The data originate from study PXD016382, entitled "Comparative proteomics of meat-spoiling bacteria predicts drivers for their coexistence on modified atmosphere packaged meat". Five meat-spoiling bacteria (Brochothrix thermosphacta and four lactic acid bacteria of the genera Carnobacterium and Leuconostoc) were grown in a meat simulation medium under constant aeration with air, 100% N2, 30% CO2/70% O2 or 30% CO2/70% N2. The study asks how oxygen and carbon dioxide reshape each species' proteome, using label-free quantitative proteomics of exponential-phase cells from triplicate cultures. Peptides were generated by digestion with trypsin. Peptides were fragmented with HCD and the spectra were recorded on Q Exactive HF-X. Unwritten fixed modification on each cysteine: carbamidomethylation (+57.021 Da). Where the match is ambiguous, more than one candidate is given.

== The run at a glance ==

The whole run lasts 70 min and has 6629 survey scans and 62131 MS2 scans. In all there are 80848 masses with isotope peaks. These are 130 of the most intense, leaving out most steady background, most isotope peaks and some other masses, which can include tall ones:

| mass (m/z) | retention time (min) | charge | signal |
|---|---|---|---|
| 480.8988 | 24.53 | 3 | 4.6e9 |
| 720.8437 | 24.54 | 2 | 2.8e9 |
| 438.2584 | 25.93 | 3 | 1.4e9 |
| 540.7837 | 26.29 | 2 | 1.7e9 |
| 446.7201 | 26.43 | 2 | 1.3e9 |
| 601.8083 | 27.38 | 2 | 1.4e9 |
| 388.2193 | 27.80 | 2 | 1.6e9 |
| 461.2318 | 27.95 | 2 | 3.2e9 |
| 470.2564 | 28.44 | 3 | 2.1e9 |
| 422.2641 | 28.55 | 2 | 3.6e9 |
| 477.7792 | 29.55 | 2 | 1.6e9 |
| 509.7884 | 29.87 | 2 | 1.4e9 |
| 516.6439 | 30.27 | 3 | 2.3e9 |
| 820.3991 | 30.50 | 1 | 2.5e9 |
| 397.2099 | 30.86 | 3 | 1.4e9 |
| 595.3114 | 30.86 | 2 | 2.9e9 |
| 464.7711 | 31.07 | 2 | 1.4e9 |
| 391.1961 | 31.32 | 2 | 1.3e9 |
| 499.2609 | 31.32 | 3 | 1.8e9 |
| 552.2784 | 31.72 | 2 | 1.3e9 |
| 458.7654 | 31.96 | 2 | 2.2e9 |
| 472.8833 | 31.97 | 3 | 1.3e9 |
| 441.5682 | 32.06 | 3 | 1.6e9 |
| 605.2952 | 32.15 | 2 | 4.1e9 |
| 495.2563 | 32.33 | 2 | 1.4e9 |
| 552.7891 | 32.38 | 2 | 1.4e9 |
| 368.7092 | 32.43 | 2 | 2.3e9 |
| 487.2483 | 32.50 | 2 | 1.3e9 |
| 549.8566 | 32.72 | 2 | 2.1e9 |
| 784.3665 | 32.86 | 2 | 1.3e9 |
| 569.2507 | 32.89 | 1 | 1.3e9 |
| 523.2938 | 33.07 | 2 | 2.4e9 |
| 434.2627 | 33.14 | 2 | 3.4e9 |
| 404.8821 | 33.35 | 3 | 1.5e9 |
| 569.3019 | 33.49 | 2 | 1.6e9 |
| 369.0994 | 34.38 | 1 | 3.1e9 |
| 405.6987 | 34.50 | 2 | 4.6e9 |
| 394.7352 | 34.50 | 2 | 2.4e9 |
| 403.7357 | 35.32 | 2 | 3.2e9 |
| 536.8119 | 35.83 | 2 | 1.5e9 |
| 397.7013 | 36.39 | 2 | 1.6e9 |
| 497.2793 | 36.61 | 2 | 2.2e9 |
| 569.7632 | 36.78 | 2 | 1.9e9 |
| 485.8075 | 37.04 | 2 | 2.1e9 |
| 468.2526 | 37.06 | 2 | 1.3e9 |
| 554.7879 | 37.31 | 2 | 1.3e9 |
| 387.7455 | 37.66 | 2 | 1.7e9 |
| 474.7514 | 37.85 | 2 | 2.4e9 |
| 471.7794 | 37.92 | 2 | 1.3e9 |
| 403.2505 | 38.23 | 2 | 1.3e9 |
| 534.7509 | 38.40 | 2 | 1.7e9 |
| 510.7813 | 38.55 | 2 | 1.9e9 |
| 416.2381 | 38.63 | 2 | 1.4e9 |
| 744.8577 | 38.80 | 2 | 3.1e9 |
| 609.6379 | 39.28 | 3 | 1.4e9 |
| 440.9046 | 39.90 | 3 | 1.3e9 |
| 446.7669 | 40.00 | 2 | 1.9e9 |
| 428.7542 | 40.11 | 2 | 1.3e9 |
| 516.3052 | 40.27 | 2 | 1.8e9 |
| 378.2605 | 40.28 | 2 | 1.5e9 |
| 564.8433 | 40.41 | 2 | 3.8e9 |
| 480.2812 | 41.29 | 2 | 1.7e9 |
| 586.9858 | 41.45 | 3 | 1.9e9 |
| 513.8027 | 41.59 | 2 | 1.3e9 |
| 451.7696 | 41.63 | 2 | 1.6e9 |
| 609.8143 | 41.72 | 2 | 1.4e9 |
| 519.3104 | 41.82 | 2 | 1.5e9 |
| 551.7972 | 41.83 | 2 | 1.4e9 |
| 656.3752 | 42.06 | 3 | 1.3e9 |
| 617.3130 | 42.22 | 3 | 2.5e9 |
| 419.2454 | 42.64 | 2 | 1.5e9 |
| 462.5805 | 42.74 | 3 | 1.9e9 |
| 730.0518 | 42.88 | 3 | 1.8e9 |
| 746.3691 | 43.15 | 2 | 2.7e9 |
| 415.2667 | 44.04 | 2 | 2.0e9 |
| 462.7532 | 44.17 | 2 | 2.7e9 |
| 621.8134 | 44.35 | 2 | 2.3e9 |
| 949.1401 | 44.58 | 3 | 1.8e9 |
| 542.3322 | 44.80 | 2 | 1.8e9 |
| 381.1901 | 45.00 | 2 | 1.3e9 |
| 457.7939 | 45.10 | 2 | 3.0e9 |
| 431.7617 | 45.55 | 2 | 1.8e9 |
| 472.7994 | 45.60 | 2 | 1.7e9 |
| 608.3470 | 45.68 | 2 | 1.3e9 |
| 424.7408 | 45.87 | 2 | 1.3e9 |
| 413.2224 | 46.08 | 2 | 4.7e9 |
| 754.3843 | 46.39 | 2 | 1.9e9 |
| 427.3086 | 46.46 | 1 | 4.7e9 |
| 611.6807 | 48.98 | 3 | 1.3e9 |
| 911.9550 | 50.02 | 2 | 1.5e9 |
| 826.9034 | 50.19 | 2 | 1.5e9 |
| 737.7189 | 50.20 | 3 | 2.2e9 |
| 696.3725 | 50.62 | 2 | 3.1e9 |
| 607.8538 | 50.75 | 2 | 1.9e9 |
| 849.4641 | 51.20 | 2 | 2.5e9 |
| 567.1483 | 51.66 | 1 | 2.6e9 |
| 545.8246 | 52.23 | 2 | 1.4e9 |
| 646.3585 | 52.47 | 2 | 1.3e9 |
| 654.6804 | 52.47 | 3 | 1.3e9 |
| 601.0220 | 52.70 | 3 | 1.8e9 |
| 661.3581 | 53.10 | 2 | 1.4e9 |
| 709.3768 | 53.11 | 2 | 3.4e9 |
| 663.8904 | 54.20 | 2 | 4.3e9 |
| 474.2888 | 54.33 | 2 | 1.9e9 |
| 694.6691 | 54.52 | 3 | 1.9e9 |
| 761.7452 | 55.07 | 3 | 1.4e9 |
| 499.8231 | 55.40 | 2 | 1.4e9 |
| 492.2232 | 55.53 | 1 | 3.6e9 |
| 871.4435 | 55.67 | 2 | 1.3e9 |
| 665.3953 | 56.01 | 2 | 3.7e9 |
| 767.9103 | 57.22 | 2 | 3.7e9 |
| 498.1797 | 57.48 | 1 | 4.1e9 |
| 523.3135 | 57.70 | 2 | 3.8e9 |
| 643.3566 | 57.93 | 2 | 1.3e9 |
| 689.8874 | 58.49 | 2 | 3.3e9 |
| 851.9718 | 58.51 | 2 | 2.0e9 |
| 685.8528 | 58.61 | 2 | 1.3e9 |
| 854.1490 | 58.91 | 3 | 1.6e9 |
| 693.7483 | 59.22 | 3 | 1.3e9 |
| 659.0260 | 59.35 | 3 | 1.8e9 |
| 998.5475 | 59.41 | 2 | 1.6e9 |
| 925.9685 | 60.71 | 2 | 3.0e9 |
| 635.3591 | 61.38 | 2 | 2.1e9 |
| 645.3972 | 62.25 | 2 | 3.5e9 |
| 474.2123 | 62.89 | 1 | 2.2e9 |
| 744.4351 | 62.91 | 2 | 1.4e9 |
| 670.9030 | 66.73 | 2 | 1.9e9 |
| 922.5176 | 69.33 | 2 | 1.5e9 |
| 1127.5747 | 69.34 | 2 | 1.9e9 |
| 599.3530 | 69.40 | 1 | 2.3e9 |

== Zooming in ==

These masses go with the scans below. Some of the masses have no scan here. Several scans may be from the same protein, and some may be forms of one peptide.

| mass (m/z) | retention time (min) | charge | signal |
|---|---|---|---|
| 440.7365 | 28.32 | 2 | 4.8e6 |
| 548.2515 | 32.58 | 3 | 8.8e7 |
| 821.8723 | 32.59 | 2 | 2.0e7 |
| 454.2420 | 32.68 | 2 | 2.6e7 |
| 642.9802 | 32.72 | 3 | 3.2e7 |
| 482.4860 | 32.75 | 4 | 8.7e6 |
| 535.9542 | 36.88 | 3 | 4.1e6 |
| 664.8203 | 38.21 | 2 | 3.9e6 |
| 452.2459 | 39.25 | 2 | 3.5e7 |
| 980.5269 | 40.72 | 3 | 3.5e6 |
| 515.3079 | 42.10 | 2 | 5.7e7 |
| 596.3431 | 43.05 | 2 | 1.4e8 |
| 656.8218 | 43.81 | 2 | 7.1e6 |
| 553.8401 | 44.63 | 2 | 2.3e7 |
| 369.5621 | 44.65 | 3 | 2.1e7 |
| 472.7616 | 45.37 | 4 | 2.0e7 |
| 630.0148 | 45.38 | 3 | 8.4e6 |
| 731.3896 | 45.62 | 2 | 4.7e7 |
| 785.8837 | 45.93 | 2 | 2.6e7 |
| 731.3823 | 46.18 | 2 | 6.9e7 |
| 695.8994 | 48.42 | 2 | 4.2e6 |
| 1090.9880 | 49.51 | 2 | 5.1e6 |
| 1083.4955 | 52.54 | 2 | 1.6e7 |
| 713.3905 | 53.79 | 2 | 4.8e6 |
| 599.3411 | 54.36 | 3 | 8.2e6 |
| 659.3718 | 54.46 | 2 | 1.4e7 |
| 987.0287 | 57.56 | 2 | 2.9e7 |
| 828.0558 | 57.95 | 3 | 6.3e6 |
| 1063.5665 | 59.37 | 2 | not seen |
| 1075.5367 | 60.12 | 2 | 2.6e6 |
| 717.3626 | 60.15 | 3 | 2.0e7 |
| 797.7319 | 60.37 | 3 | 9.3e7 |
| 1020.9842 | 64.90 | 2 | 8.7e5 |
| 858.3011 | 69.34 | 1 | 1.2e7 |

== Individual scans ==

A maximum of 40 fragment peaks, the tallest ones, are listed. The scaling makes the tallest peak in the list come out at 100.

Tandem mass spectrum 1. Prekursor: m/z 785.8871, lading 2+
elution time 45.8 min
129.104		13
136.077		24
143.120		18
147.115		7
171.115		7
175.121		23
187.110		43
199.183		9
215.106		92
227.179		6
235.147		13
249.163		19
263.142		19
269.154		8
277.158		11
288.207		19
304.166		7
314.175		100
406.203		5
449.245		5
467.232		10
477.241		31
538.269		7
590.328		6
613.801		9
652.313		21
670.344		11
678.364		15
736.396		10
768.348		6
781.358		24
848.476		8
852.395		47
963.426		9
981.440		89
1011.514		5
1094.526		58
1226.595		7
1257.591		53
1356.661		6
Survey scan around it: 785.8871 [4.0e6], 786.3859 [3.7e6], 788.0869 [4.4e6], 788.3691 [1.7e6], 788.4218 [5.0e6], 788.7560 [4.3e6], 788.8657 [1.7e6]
Candidate peptides:
#1 DVVYIEAENAYER (very high, 99%)
Explained peaks:
175.12  y1
304.17  y2
467.23  y3
538.27  y4
652.31  y5
781.36  y6
852.40  y7
981.44  y8
1094.53  y9
1257.59  y10
1356.66  y11
215.11  b2
314.18  b3
477.24  b4
590.33  b5
963.43  y8-H2O
187.11  a2
449.25  a4
235.15  internal VY-CO
249.16  internal YI-CO
263.14  internal VY
277.16  internal YI
406.20  internal YIE
136.08  immonium Y

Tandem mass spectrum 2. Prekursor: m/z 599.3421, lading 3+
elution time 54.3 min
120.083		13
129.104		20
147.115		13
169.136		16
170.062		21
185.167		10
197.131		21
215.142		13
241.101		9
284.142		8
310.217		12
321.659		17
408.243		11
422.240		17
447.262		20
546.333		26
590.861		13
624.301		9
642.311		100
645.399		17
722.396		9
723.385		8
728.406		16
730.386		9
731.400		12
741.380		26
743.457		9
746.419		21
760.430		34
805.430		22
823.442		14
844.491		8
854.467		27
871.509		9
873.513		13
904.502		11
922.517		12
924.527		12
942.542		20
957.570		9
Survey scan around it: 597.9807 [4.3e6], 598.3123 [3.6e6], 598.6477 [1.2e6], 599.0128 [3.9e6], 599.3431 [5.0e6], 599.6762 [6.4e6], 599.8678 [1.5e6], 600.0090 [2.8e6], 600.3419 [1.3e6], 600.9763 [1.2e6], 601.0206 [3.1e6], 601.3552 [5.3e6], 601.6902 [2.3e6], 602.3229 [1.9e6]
Candidate peptides:
#1 ELKDFLPVIVPCTHK (high, 90%)
Explained peaks:
147.12  y1
642.31  y5
321.66  y5++
741.38  y6
854.47  y7
746.42  b6
422.24  b7++
942.54  b8
129.10  y1-H2O
624.30  y5-H2O
728.41  b6-H2O
924.53  b8-H2O
215.14  a2
169.14  internal PV-CO
197.13  internal PV
310.22  internal LPV
120.08  immonium F
Probably co-isolated: VVTHDGITVLDVVSNVK (3+), giving y4 447.26, y5 546.33, y6 645.40, b7 722.40, y7 760.43, b8 823.44, y8 873.51, b9 922.52

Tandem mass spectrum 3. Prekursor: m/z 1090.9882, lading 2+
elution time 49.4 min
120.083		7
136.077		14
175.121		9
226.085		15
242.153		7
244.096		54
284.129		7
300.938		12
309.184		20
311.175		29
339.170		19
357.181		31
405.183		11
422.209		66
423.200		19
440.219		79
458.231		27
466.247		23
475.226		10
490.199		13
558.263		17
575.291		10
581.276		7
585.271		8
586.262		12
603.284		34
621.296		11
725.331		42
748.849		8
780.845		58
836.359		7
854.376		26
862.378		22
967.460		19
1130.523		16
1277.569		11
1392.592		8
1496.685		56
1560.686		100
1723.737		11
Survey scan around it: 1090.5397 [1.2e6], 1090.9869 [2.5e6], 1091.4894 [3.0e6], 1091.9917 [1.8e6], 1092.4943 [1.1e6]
Candidate peptides:
#1 ENLTYPADM[+15.9949]YLEGSDQYR (very high, 99%)
Explained peaks:
175.12  y1
466.25  y3
581.28  y4
725.33  y6
854.38  y7
967.46  y8
1130.52  y9
1277.57  y10
1392.59  y11
1560.69  y13
780.85  y13++
1723.74  y14
862.38  y14++
244.10  b2
357.18  b3
458.23  b4
621.30  b5
836.36  y7-H2O
1496.69  y13-CH4SO
748.85  y13-CH4SO++
226.09  b2-H2O
339.17  b3-H2O
440.22  b4-H2O
603.28  b5-H2O
284.13  internal PAD
136.08  immonium Y

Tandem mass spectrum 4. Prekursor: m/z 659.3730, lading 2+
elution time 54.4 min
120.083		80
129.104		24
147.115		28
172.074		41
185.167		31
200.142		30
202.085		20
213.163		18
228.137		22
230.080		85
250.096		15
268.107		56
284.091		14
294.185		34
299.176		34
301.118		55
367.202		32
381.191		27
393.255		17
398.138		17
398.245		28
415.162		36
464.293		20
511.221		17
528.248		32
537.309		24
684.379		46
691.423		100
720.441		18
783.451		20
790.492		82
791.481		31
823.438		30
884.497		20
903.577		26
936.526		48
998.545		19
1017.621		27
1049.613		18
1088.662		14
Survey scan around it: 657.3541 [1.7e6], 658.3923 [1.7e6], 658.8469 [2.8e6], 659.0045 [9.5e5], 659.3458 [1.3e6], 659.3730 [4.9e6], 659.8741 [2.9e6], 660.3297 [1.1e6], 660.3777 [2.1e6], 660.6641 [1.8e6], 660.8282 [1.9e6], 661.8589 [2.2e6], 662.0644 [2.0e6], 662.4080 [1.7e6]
Candidate peptides:
#1 NDANLVGAVAVFK (very high, 99%)
Explained peaks:
147.12  y1
294.19  y2
393.26  y3
464.29  y4
691.42  y7
790.49  y8
903.58  y9
1017.62  y10
1088.66  y11
230.08  b2
301.12  b3
415.16  b4
528.25  b5
129.10  y1-H2O
284.09  b3-NH3
398.14  b4-NH3
511.22  b5-NH3
202.09  a2
185.17  internal LV-CO
200.14  internal NL-CO
213.16  internal LV
228.14  internal NL
299.18  internal ANL
398.25  internal ANLV
120.08  immonium F
Probably co-isolated: GNFNTVFGIGYK (2+), giving b2 172.07, y3 367.20, y5 537.31, y6 684.38, y7 783.45, y8 884.50, y9 998.55

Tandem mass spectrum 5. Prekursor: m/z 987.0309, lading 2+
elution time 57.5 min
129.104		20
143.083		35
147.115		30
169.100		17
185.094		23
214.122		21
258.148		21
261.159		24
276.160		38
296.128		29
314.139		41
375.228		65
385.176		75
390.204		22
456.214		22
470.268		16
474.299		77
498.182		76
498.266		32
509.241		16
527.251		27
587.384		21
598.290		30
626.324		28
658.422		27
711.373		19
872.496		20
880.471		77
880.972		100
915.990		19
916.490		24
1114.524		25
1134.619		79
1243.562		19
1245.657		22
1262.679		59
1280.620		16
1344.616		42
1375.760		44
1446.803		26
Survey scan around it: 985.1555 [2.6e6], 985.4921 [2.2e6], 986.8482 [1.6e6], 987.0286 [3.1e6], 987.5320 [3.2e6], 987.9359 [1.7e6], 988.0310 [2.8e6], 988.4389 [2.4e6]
Candidate peptides:
#1 AAAPSEALQFDDVAIVVEK (very high, 99%)
Explained peaks:
147.12  y1
276.16  y2
375.23  y3
474.30  y4
587.38  y5
658.42  y6
1134.62  y10
1262.68  y11
1375.76  y12
1446.80  y13
880.47  y16++
915.99  y17++
143.08  b2
214.12  b3
527.25  b6
598.29  b7
711.37  b8
129.10  y1-H2O
258.15  y2-H2O
1245.66  y11-NH3
509.24  b6-H2O
169.10  internal AP
185.09  internal PS
296.13  internal PSE-H2O
314.14  internal PSE
385.18  internal APSE
498.27  internal PSEAL
626.32  internal PSEALQ
880.97  y16++ isotope
916.49  y17++ isotope

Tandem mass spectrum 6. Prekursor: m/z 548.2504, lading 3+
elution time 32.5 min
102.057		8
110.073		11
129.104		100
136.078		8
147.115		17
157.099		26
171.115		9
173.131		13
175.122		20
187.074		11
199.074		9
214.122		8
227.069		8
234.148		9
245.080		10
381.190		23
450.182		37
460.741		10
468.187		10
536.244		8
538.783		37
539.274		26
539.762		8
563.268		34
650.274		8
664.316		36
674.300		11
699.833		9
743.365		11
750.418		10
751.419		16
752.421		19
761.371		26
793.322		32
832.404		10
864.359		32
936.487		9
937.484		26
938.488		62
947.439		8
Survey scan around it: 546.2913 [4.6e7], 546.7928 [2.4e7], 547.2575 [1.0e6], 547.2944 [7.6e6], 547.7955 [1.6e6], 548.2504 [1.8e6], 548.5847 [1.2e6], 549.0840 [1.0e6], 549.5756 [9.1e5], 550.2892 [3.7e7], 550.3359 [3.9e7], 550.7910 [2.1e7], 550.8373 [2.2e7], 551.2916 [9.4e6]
Candidate peptides:
#1 EDVGSHADAPTLCDR (very high, 99%)
Explained peaks:
175.12  y1
450.18  y3
563.27  y4
664.32  y5
761.37  y6
381.19  y6++
832.40  y7
947.44  y8
699.83  y13++
245.08  b2
743.37  y6-H2O
227.07  b2-H2O
793.32  b8-H2O
864.36  b9-H2O
102.06  a1
129.10  internal VG-CO
157.10  internal VG
187.07  internal AD
110.07  immonium H

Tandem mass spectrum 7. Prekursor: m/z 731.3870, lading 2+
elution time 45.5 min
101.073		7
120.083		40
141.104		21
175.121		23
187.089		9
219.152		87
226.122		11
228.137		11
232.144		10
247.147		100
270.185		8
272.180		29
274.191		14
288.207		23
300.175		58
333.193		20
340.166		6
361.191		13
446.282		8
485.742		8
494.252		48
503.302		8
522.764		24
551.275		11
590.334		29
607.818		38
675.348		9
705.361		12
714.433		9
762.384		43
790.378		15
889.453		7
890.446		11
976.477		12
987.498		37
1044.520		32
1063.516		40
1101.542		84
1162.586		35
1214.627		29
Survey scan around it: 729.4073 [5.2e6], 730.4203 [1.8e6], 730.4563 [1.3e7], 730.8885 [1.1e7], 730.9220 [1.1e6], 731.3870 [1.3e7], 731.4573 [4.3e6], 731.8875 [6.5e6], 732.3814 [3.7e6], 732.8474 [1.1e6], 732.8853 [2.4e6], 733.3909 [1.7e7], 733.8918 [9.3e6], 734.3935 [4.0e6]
Candidate peptides:
#1 LWVSSVDAQSDVR (high, 90%)
Explained peaks:
175.12  y1
274.19  y2
675.35  y6
790.38  y7
889.45  y8
976.48  y9
1063.52  y10
1162.59  y11
300.18  b2
272.18  a2
101.07  immonium Q
Probably co-isolated: FVIGGPQGDSGLTGR (2+), giving y2 232.14, b2 247.15, y3 333.19, y5 503.30, y6 590.33, y7 705.36, y8 762.38, y9 890.45, y10 987.50, y11 1044.52, y12 1101.54, y13 1214.63

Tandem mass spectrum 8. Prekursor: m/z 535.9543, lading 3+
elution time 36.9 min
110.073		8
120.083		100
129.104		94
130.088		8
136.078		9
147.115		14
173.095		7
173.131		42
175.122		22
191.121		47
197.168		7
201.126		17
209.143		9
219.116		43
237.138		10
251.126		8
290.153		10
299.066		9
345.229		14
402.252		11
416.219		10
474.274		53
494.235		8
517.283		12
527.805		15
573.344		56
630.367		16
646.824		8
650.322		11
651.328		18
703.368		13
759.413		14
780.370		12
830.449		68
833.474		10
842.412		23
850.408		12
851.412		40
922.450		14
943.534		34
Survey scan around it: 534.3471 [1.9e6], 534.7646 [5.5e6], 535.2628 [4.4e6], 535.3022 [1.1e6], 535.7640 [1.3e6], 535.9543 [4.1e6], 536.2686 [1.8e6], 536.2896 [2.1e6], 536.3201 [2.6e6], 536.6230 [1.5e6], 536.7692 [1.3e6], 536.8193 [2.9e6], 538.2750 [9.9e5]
Candidate peptides:
#1 TVLSQGM[+15.9949]VLDGEGRK (low, 60%)
#2 anything else (low, 40%)
Explained peaks:
147.12  y1
646.82  y12++
703.37  y13++
201.13  b2
130.09  y1-NH3
173.13  a2

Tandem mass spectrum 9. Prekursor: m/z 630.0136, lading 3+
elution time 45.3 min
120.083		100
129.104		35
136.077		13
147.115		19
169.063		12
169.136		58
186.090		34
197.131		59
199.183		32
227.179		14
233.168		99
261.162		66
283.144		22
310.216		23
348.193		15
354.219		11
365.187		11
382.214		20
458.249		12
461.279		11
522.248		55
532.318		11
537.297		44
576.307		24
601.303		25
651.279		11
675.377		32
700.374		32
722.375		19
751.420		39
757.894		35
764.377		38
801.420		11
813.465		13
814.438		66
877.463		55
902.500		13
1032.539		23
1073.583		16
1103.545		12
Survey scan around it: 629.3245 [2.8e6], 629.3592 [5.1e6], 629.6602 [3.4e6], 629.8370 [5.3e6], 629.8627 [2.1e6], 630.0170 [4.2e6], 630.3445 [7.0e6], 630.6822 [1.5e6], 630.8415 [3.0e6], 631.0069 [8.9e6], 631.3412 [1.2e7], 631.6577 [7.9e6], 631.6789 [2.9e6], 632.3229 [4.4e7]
Candidate peptides:
#1 FLLANTSDFKPAEHGIK (high, 90%)
Explained peaks:
147.12  y1
751.42  y7
722.38  y13++
757.89  y14++
814.44  y15++
261.16  b2
129.10  y1-H2O
233.17  a2
120.08  immonium F
Probably co-isolated: TRDIDVTTSNLVDISNK (3+), giving y3 348.19, y4 461.28, y5 576.31, b5 601.30, y6 675.38, b6 700.37, b7 801.42, b10 1103.55

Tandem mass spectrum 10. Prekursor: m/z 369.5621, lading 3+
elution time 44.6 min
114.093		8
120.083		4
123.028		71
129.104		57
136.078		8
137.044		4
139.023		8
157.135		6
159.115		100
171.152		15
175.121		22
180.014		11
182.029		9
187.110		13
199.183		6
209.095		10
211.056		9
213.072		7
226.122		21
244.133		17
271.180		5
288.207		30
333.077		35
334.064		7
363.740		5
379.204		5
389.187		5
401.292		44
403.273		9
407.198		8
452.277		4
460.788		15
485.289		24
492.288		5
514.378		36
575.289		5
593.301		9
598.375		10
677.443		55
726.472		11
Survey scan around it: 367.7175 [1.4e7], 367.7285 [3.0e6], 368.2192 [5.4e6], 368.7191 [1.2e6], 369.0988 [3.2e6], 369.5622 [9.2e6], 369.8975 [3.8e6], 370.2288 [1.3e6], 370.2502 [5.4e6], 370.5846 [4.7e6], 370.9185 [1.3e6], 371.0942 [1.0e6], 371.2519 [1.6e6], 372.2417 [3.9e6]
Candidate peptides:
#1 SVDKYLLIR (very high, 99%)
Explained peaks:
175.12  y1
288.21  y2
401.29  y3
514.38  y4
677.44  y5
403.27  y6++
460.79  y7++
187.11  b2
593.30  b5
271.18  y2-NH3
452.28  y7-NH3++
575.29  b5-H2O
159.12  a2
244.13  internal DK
407.20  internal DKY
136.08  immonium Y

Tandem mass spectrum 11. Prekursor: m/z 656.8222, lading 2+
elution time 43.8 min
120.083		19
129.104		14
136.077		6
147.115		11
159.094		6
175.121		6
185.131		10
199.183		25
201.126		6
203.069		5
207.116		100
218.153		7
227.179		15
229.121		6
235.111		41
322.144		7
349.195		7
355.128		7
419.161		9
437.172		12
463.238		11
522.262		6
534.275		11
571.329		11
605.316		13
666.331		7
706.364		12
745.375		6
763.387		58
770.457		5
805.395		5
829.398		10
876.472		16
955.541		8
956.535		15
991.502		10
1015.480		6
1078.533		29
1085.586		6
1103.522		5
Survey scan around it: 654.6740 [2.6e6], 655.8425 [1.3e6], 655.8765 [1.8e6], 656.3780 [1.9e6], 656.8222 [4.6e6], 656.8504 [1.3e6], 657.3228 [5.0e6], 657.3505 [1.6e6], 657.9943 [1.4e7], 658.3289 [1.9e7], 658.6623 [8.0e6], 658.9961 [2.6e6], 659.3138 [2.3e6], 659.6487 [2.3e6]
Candidate peptides:
#1 SFSDLGTAANMAK (very high, 99%)
Explained peaks:
147.12  y1
218.15  y2
349.20  y3
463.24  y4
534.28  y5
605.32  y6
706.36  y7
763.39  y8
876.47  y9
991.50  y10
1078.53  y11
235.11  b2
322.14  b3
437.17  b4
129.10  y1-H2O
201.13  y2-NH3
745.38  y8-H2O
419.16  b4-H2O
207.12  a2
203.07  internal SD
229.12  internal DL
120.08  immonium F

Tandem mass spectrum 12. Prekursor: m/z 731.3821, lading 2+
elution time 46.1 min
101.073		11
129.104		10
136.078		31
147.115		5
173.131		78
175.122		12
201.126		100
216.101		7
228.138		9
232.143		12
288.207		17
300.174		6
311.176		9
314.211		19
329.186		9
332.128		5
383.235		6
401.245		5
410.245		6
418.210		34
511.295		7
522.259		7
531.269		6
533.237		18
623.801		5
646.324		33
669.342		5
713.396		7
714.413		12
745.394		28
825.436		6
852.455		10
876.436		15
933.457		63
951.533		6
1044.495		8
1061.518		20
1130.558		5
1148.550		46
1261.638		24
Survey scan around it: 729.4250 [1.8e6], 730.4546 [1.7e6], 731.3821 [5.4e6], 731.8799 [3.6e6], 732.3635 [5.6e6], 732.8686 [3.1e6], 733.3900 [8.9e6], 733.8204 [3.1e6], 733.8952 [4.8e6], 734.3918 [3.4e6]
Candidate peptides:
#1 TVLSQGMVLDGEGR (very high, 99%)
Explained peaks:
175.12  y1
232.14  y2
418.21  y4
533.24  y5
646.32  y6
745.39  y7
876.44  y8
933.46  y9
1061.52  y10
1148.55  y11
1261.64  y12
201.13  b2
314.21  b3
401.25  b4
1044.50  y10-NH3
522.26  y10-H2O++
383.24  b4-H2O
511.30  b5-H2O
173.13  a2
216.10  internal SQ
311.18  internal LSQ-H2O
329.19  internal LSQ
101.07  immonium Q

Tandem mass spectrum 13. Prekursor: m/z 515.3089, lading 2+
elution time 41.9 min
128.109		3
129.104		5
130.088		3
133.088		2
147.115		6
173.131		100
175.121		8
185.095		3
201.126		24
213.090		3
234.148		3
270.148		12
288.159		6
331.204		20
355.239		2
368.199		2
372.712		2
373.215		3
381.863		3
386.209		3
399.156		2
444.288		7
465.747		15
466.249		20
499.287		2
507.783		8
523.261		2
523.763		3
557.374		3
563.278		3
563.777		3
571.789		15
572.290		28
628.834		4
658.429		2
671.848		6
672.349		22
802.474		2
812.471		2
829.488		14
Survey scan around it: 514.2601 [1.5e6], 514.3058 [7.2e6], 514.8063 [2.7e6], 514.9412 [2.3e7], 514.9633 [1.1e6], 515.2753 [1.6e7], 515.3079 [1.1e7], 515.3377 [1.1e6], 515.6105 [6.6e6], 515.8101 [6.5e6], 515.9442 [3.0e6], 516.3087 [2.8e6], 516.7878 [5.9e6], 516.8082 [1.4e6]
Candidate peptides:
#1 SLGNTILPSK (very high, 99%)
Explained peaks:
147.12  y1
234.15  y2
331.20  y3
444.29  y4
557.37  y5
658.43  y6
829.49  y8
201.13  b2
129.10  y1-H2O
130.09  y1-NH3
173.13  a2
185.10  internal PS
386.21  internal LGNT

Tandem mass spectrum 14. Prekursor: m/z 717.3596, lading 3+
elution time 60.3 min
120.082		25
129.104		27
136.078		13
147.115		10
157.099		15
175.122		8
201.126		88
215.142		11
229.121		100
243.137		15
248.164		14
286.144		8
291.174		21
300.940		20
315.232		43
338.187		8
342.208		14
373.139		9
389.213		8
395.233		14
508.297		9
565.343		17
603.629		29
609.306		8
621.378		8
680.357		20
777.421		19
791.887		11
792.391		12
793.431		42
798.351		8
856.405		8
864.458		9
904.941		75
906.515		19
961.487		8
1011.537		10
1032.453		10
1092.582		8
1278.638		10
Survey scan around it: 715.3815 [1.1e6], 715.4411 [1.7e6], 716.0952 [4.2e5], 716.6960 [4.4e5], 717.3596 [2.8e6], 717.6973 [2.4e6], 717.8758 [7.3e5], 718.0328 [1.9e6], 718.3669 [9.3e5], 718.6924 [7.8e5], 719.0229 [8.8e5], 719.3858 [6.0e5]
Candidate peptides:
#1 DLLPEGFTHEFSPN[+0.9840]GIFTK (very high, 98%)
Explained peaks:
147.12  y1
248.16  y2
395.23  y3
565.34  y5
680.36  y6
777.42  y7
389.21  y7++
864.46  y8
1011.54  y9
791.89  y14++
856.41  y15++
904.94  y16++
603.63  y16+++
961.49  y17++
229.12  b2
342.21  b3
129.10  y1-H2O
201.13  a2
286.14  internal N[+0.9840]GI
120.08  immonium F
792.39  y14++ isotope

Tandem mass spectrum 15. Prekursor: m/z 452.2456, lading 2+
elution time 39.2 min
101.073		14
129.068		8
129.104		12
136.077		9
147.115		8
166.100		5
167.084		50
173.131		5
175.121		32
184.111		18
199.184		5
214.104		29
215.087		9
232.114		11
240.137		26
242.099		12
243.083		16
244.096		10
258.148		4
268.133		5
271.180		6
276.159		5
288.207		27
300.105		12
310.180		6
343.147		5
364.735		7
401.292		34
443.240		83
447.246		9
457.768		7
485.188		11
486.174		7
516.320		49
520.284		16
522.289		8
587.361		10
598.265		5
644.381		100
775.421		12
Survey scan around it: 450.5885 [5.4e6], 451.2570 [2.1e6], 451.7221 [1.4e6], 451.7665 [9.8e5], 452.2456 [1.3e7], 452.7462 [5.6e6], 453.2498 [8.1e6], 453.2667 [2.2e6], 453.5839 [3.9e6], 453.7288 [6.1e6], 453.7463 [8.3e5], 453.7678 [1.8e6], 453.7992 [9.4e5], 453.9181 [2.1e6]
Candidate peptides:
#1 QMGADIIR (high, 85%)
#2 QMGADILR (very low, 10%)
Explained peaks, taking the likeliest candidate:
175.12  y1
288.21  y2
401.29  y3
516.32  y4
587.36  y5
644.38  y6
775.42  y7
271.18  y2-NH3
242.10  b2-H2O
243.08  b2-NH3
300.11  b3-NH3
485.19  b5-H2O
486.17  b5-NH3
101.07  a1
232.11  a2
443.24  parent-H2O++
129.07  internal GA
244.10  internal GAD

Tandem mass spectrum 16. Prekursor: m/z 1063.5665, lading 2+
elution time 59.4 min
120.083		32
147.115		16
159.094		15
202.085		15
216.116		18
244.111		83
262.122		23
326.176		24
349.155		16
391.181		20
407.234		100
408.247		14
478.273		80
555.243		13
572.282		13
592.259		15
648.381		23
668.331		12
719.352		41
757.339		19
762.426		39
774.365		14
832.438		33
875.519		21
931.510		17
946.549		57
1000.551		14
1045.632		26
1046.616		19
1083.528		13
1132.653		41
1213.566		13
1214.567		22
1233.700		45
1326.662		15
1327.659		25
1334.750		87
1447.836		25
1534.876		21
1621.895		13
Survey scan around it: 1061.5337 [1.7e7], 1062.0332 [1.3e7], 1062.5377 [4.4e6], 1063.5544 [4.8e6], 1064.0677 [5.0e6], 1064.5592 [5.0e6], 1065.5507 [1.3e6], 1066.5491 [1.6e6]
Candidate peptides:
#1 GWFNSSITTSVAINGIAPYK (very high, 99%)
Explained peaks:
147.12  y1
407.23  y3
478.27  y4
648.38  y6
762.43  y7
875.52  y8
946.55  y9
1132.65  y11
1233.70  y12
1334.75  y13
1447.84  y14
1534.88  y15
1621.90  y16
244.11  b2
391.18  b3
592.26  b5
774.37  b7-H2O
216.12  a2
202.09  internal NS
262.12  internal FN
349.16  internal FNS
120.08  immonium F
159.09  immonium W

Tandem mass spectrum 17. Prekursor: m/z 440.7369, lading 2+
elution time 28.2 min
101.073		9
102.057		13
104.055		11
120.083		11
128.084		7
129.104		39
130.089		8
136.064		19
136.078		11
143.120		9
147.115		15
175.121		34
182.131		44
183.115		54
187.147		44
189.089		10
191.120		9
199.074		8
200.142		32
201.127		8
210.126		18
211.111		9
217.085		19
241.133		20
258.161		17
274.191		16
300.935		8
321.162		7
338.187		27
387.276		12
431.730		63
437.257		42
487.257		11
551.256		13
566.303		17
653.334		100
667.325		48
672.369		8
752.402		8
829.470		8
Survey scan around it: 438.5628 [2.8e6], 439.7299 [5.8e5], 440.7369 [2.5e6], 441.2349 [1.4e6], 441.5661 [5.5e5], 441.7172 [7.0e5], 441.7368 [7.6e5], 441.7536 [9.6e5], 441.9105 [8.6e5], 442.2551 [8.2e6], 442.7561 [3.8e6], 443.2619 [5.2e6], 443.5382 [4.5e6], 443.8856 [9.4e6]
Candidate peptides:
#1 QVSEVYR (very high, 99%)
Explained peaks:
175.12  y1
338.19  y2
437.26  y3
566.30  y4
653.33  y5
752.40  y6
321.16  y2-NH3
210.13  b2-H2O
211.11  b2-NH3
101.07  a1
200.14  a2
431.73  parent-H2O++
189.09  internal SE-CO
199.07  internal SE-H2O
217.09  internal SE
102.06  immonium E
136.08  immonium Y

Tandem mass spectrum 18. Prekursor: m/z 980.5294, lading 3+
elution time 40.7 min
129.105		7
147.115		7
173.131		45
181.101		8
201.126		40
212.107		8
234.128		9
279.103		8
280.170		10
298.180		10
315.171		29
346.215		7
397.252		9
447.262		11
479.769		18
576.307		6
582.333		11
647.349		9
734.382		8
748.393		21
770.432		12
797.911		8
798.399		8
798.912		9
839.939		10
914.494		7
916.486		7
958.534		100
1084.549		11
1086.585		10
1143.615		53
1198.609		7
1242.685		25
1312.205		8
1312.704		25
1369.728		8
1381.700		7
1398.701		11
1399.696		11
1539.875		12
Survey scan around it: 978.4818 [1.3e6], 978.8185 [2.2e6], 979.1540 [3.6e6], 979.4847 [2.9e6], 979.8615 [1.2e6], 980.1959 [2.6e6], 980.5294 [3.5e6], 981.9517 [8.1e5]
Candidate peptides: not identified

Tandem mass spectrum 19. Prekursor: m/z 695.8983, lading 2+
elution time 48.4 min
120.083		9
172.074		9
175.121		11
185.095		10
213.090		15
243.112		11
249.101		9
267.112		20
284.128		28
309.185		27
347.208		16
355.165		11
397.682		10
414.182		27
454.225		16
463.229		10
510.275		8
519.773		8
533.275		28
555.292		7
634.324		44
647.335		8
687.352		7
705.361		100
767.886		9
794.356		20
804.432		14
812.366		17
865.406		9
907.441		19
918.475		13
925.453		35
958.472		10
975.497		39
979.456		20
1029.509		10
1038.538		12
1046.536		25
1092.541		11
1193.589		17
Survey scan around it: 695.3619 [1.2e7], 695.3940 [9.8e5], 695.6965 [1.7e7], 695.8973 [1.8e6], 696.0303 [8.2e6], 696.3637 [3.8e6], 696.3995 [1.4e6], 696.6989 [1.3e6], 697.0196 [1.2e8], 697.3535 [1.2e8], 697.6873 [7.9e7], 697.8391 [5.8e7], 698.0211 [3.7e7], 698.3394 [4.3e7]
Candidate peptides: no reliable match

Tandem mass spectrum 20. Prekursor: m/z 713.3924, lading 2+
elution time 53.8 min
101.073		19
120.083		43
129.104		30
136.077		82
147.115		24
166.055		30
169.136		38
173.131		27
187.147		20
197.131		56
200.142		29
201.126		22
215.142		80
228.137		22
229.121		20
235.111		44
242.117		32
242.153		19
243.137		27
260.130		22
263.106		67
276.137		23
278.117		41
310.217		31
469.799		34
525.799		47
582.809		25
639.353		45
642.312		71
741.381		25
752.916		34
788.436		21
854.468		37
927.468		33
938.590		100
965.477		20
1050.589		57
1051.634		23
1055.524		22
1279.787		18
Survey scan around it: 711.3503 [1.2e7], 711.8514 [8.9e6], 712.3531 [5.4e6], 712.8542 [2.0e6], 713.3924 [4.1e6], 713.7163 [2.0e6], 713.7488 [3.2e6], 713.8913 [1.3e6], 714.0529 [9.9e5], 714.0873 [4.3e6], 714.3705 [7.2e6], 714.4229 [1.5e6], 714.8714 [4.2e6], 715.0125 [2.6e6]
Relative to scan 2, the neutral mass is about 370.23 Da lighter. The peaks in common include that scan's y1, y5, y6 and y7.
Candidate peptides:
#1 DFLPVIVPCTHK (very high, 99%)
Explained peaks:
147.12  y1
642.31  y5
741.38  y6
854.47  y7
1050.59  y9
525.80  y9++
263.11  b2
129.10  y1-H2O
235.11  a2
310.22  internal LPV
120.08  immonium F

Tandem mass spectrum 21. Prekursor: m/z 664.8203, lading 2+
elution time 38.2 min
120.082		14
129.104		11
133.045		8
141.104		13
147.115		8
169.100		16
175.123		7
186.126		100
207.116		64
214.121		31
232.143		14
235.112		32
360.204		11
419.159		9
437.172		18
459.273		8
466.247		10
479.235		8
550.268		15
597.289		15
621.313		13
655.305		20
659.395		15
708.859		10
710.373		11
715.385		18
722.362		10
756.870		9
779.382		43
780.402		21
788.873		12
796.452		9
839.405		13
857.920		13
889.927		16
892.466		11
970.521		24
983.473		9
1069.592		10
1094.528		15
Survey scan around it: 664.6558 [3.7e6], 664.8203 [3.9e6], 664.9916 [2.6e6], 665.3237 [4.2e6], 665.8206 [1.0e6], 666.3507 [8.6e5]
Compared with scan 11, the neutral mass is about 16.00 Da heavier. The peaks in common include scan 11's b2, b4 and y1. Moved by the same mass: that scan's y4 to 479.24, y5 to 550.27, y6 to 621.31, y7 to 722.36, y8 to 779.38.
Candidate peptides:
#1 SFSDLGTAANM[+15.9949]AK (very high, 99%)
Explained peaks:
147.12  y1
479.24  y4
550.27  y5
621.31  y6
722.36  y7
779.38  y8
892.47  y9
1094.53  y11
235.11  b2
437.17  b4
129.10  y1-H2O
715.39  y8-CH4SO
419.16  b4-H2O
207.12  a2
120.08  immonium F
Probably co-isolated: QSESGEIMAYGR (2+), giving y1 175.12, y2 232.14, y4 466.25, y5 597.29, y6 710.37, y9 983.47

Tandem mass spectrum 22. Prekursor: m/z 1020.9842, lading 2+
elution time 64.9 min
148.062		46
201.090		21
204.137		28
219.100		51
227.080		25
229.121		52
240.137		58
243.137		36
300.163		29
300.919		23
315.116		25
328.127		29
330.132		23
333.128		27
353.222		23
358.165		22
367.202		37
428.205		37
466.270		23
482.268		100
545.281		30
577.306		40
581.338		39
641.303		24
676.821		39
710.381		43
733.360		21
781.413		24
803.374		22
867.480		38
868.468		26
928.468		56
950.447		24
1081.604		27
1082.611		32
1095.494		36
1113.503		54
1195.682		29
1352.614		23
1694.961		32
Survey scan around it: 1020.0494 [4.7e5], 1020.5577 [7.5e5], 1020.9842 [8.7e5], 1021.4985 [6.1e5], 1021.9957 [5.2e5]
Candidate peptides:
#1 CATIVEEFYPAALEVEAE (high, 90%)
Explained peaks:
148.06  y1
219.10  y2
928.47  y9
333.13  b3
545.28  b5
803.37  b7
950.45  b8
1113.50  b9
1352.61  b12
201.09  y2-H2O
330.13  y3-H2O
315.12  b3-H2O
428.21  b4-H2O
1095.49  b9-H2O
240.14  internal PAA
353.22  internal PAAL
358.17  internal VEE
482.27  internal PAALE
581.34  internal PAALEV

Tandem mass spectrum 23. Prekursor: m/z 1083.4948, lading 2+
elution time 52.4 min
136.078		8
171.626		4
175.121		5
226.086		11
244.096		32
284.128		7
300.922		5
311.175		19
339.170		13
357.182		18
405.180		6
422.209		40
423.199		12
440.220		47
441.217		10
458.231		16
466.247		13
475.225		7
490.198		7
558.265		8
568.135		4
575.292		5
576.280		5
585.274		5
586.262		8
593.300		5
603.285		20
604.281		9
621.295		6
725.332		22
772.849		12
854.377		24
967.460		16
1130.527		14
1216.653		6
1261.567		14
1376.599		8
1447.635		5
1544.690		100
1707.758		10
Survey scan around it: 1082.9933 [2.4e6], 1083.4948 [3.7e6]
Candidate peptides:
#1 ENLTYPADMYLEGSDQYR selected as M+1 (very high, 99%)
Explained peaks:
175.12  y1
466.25  y3
725.33  y6
854.38  y7
967.46  y8
1130.53  y9
1261.57  y10
1376.60  y11
1447.64  y12
1544.69  y13
772.85  y13++
1707.76  y14
244.10  b2
357.18  b3
458.23  b4
621.30  b5
226.09  b2-H2O
339.17  b3-H2O
440.22  b4-H2O
603.29  b5-H2O
593.30  a5
284.13  internal PAD
136.08  immonium Y

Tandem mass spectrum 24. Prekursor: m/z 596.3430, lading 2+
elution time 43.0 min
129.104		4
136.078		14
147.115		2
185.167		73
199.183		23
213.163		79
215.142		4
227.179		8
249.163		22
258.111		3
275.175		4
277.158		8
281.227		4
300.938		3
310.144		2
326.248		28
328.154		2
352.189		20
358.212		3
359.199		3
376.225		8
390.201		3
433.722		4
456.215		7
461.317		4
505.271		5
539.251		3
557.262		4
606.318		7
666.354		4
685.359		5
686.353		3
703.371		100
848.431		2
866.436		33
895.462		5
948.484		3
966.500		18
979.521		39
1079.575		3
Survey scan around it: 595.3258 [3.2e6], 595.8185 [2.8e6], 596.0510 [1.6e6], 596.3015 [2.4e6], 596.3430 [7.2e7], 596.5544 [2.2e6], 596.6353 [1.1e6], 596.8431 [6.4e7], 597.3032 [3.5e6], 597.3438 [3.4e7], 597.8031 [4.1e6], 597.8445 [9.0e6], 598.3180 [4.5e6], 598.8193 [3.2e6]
Candidate peptides:
#1 LVLYPTEQTK (very high, 99%)
Explained peaks:
147.12  y1
376.23  y3
505.27  y4
606.32  y5
703.37  y6
352.19  y6++
866.44  y7
433.72  y7++
979.52  y8
213.16  b2
326.25  b3
129.10  y1-H2O
358.21  y3-H2O
359.20  y3-NH3
685.36  y6-H2O
848.43  y7-H2O
185.17  a2
249.16  internal LY-CO
258.11  internal EQ
277.16  internal LY
310.14  internal PTE-H2O
328.15  internal PTE
456.22  internal PTEQ
557.26  internal PTEQT
136.08  immonium Y
Probably co-isolated: IIATQYLDQK (2+), giving b2 227.18, y2 275.18, y3 390.20, y5 666.35, y7 895.46, y8 966.50

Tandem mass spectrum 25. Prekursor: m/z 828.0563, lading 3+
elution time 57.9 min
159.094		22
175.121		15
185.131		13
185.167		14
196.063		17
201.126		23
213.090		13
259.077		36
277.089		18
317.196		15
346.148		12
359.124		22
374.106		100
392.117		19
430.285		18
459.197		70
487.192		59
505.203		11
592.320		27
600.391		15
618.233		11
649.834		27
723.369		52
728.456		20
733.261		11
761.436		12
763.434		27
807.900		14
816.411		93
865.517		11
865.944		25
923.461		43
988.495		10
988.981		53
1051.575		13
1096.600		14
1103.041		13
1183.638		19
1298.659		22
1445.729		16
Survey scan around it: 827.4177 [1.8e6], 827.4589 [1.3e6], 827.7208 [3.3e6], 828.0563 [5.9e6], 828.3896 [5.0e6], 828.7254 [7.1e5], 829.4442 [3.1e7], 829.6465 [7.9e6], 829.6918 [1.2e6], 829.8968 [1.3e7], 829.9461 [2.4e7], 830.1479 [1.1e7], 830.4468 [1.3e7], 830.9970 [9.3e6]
Candidate peptides:
#1 EM[+15.9949]DIMDVWFDSGSSHQAVLAAR selected as M+1 (very high, 99%)
Explained peaks:
175.12  y1
317.20  y3
430.29  y4
600.39  y6
728.46  y7
865.52  y8
1096.60  y11
1183.64  y12
592.32  y12++
1298.66  y13
649.83  y13++
1445.73  y14
723.37  y14++
816.41  y15++
865.94  y16++
923.46  y17++
988.98  y18++
1103.04  y20++
277.09  b2
392.12  b3
505.20  b4
807.90  y15-NH3++
213.09  b2-CH4SO
259.08  b2-H2O
374.11  b3-H2O
487.19  b4-H2O
618.23  b5-H2O
733.26  b6-H2O
185.13  internal LA
346.15  internal MDV
159.09  immonium W

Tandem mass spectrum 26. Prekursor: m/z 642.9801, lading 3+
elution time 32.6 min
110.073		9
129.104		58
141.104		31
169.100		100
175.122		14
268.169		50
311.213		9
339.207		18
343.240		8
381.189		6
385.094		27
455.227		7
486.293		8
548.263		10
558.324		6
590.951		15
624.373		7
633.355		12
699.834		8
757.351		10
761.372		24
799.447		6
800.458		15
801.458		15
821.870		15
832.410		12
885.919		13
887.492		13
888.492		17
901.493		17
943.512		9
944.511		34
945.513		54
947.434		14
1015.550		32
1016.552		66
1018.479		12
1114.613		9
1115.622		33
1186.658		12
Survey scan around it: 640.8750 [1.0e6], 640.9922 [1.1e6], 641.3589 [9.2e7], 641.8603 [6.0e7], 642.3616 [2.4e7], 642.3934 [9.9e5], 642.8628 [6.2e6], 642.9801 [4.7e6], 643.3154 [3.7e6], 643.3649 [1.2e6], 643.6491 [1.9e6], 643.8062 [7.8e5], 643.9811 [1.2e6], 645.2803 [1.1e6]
Against scan 6, this peptide measures about 284.19 Da heavier. The peaks in common include that scan's y1, y6, y6++, y7, y8 and y13++.
Candidate peptides:
#1 GVKEDVGSHADAPTLCDR (very high, 99%)
Explained peaks:
175.12  y1
761.37  y6
381.19  y6++
832.41  y7
947.43  y8
1018.48  y9
699.83  y13++
757.35  y14++
821.87  y15++
885.92  y16++
590.95  y16+++
455.23  b9++
548.26  b11++
268.17  b3-NH3
129.10  a2
110.07  immonium H

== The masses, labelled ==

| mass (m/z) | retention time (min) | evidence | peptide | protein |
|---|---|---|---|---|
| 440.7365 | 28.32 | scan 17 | QVSEVYR | ileS |
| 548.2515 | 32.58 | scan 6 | EDVGSHADAPTLCDR | ileS |
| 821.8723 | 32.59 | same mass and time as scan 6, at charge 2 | EDVGSHADAPTLCDR | ileS |
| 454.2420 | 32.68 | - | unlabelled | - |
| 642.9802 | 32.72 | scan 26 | GVKEDVGSHADAPTLCDR | ileS |
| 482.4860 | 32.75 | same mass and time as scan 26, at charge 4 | GVKEDVGSHADAPTLCDR | ileS |
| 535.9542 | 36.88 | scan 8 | TVLSQGM[+15.9949]VLDGEGRK (uncertain) | ileS, if the peptide is right |
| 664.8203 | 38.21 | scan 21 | SFSDLGTAANM[+15.9949]AK | ROK family protein (A0AAW9K737) |
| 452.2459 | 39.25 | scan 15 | QMGADIIR | ileS |
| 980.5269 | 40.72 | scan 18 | unlabelled | - |
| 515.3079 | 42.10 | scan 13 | SLGNTILPSK | ileS |
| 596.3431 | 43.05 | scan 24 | LVLYPTEQTK | ileS |
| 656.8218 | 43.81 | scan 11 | SFSDLGTAANMAK | ROK family protein (A0AAW9K737) |
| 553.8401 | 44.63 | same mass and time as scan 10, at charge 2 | SVDKYLLIR | ileS |
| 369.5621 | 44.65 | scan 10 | SVDKYLLIR | ileS |
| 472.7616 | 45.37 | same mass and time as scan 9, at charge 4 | FLLANTSDFKPAEHGIK | ileS |
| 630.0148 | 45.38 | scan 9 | FLLANTSDFKPAEHGIK | ileS |
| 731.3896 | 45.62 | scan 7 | LWVSSVDAQSDVR | ileS |
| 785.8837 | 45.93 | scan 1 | DVVYIEAENAYER | ileS |
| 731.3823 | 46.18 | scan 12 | TVLSQGMVLDGEGR | ileS |
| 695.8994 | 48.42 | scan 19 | unlabelled | - |
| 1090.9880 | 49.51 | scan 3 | ENLTYPADM[+15.9949]YLEGSDQYR | ileS |
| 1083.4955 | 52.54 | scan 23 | ENLTYPADMYLEGSDQYR selected as M+1 | ileS |
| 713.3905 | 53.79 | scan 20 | DFLPVIVPCTHK | ROK family protein (A0AAW9K737) |
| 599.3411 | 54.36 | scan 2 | ELKDFLPVIVPCTHK | ROK family protein (A0AAW9K737) |
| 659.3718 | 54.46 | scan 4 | NDANLVGAVAVFK | ROK family protein (A0AAW9K737) |
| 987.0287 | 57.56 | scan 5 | AAAPSEALQFDDVAIVVEK | ileS |
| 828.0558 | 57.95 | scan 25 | EM[+15.9949]DIMDVWFDSGSSHQAVLAAR selected as M+1 | ileS |
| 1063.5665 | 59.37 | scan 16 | GWFNSSITTSVAINGIAPYK | ileS |
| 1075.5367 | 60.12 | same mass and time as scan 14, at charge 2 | DLLPEGFTHEFSPN[+0.9840]GIFTK | ileS |
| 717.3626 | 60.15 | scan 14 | DLLPEGFTHEFSPN[+0.9840]GIFTK | ileS |
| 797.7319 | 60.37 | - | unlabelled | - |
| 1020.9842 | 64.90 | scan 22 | CATIVEEFYPAALEVEAE | ileS |
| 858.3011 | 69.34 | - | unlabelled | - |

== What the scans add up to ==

- Scans 1, 3, 5, 6, 7, 9, 10, 12, 13, 14, 15, 16, 17, 22, 23, 24, 25 and 26: 17 peptides of Isoleucine--tRNA ligase (ileS, A0AAW9KAK8). These scans cover residues 500-592, 597-606, 610-630, 638-644, 652-668, 674-682, 724-736, 828-837, 863-881 and 892-927 of its 927 residues. Scan 8 may belong here too.
- Scans 2, 4, 11, 20 and 21: 4 peptides of ROK family protein (RAK27_10315, A0AAW9K737). These scans cover residues 164-176 and 257-284 of its 291 residues.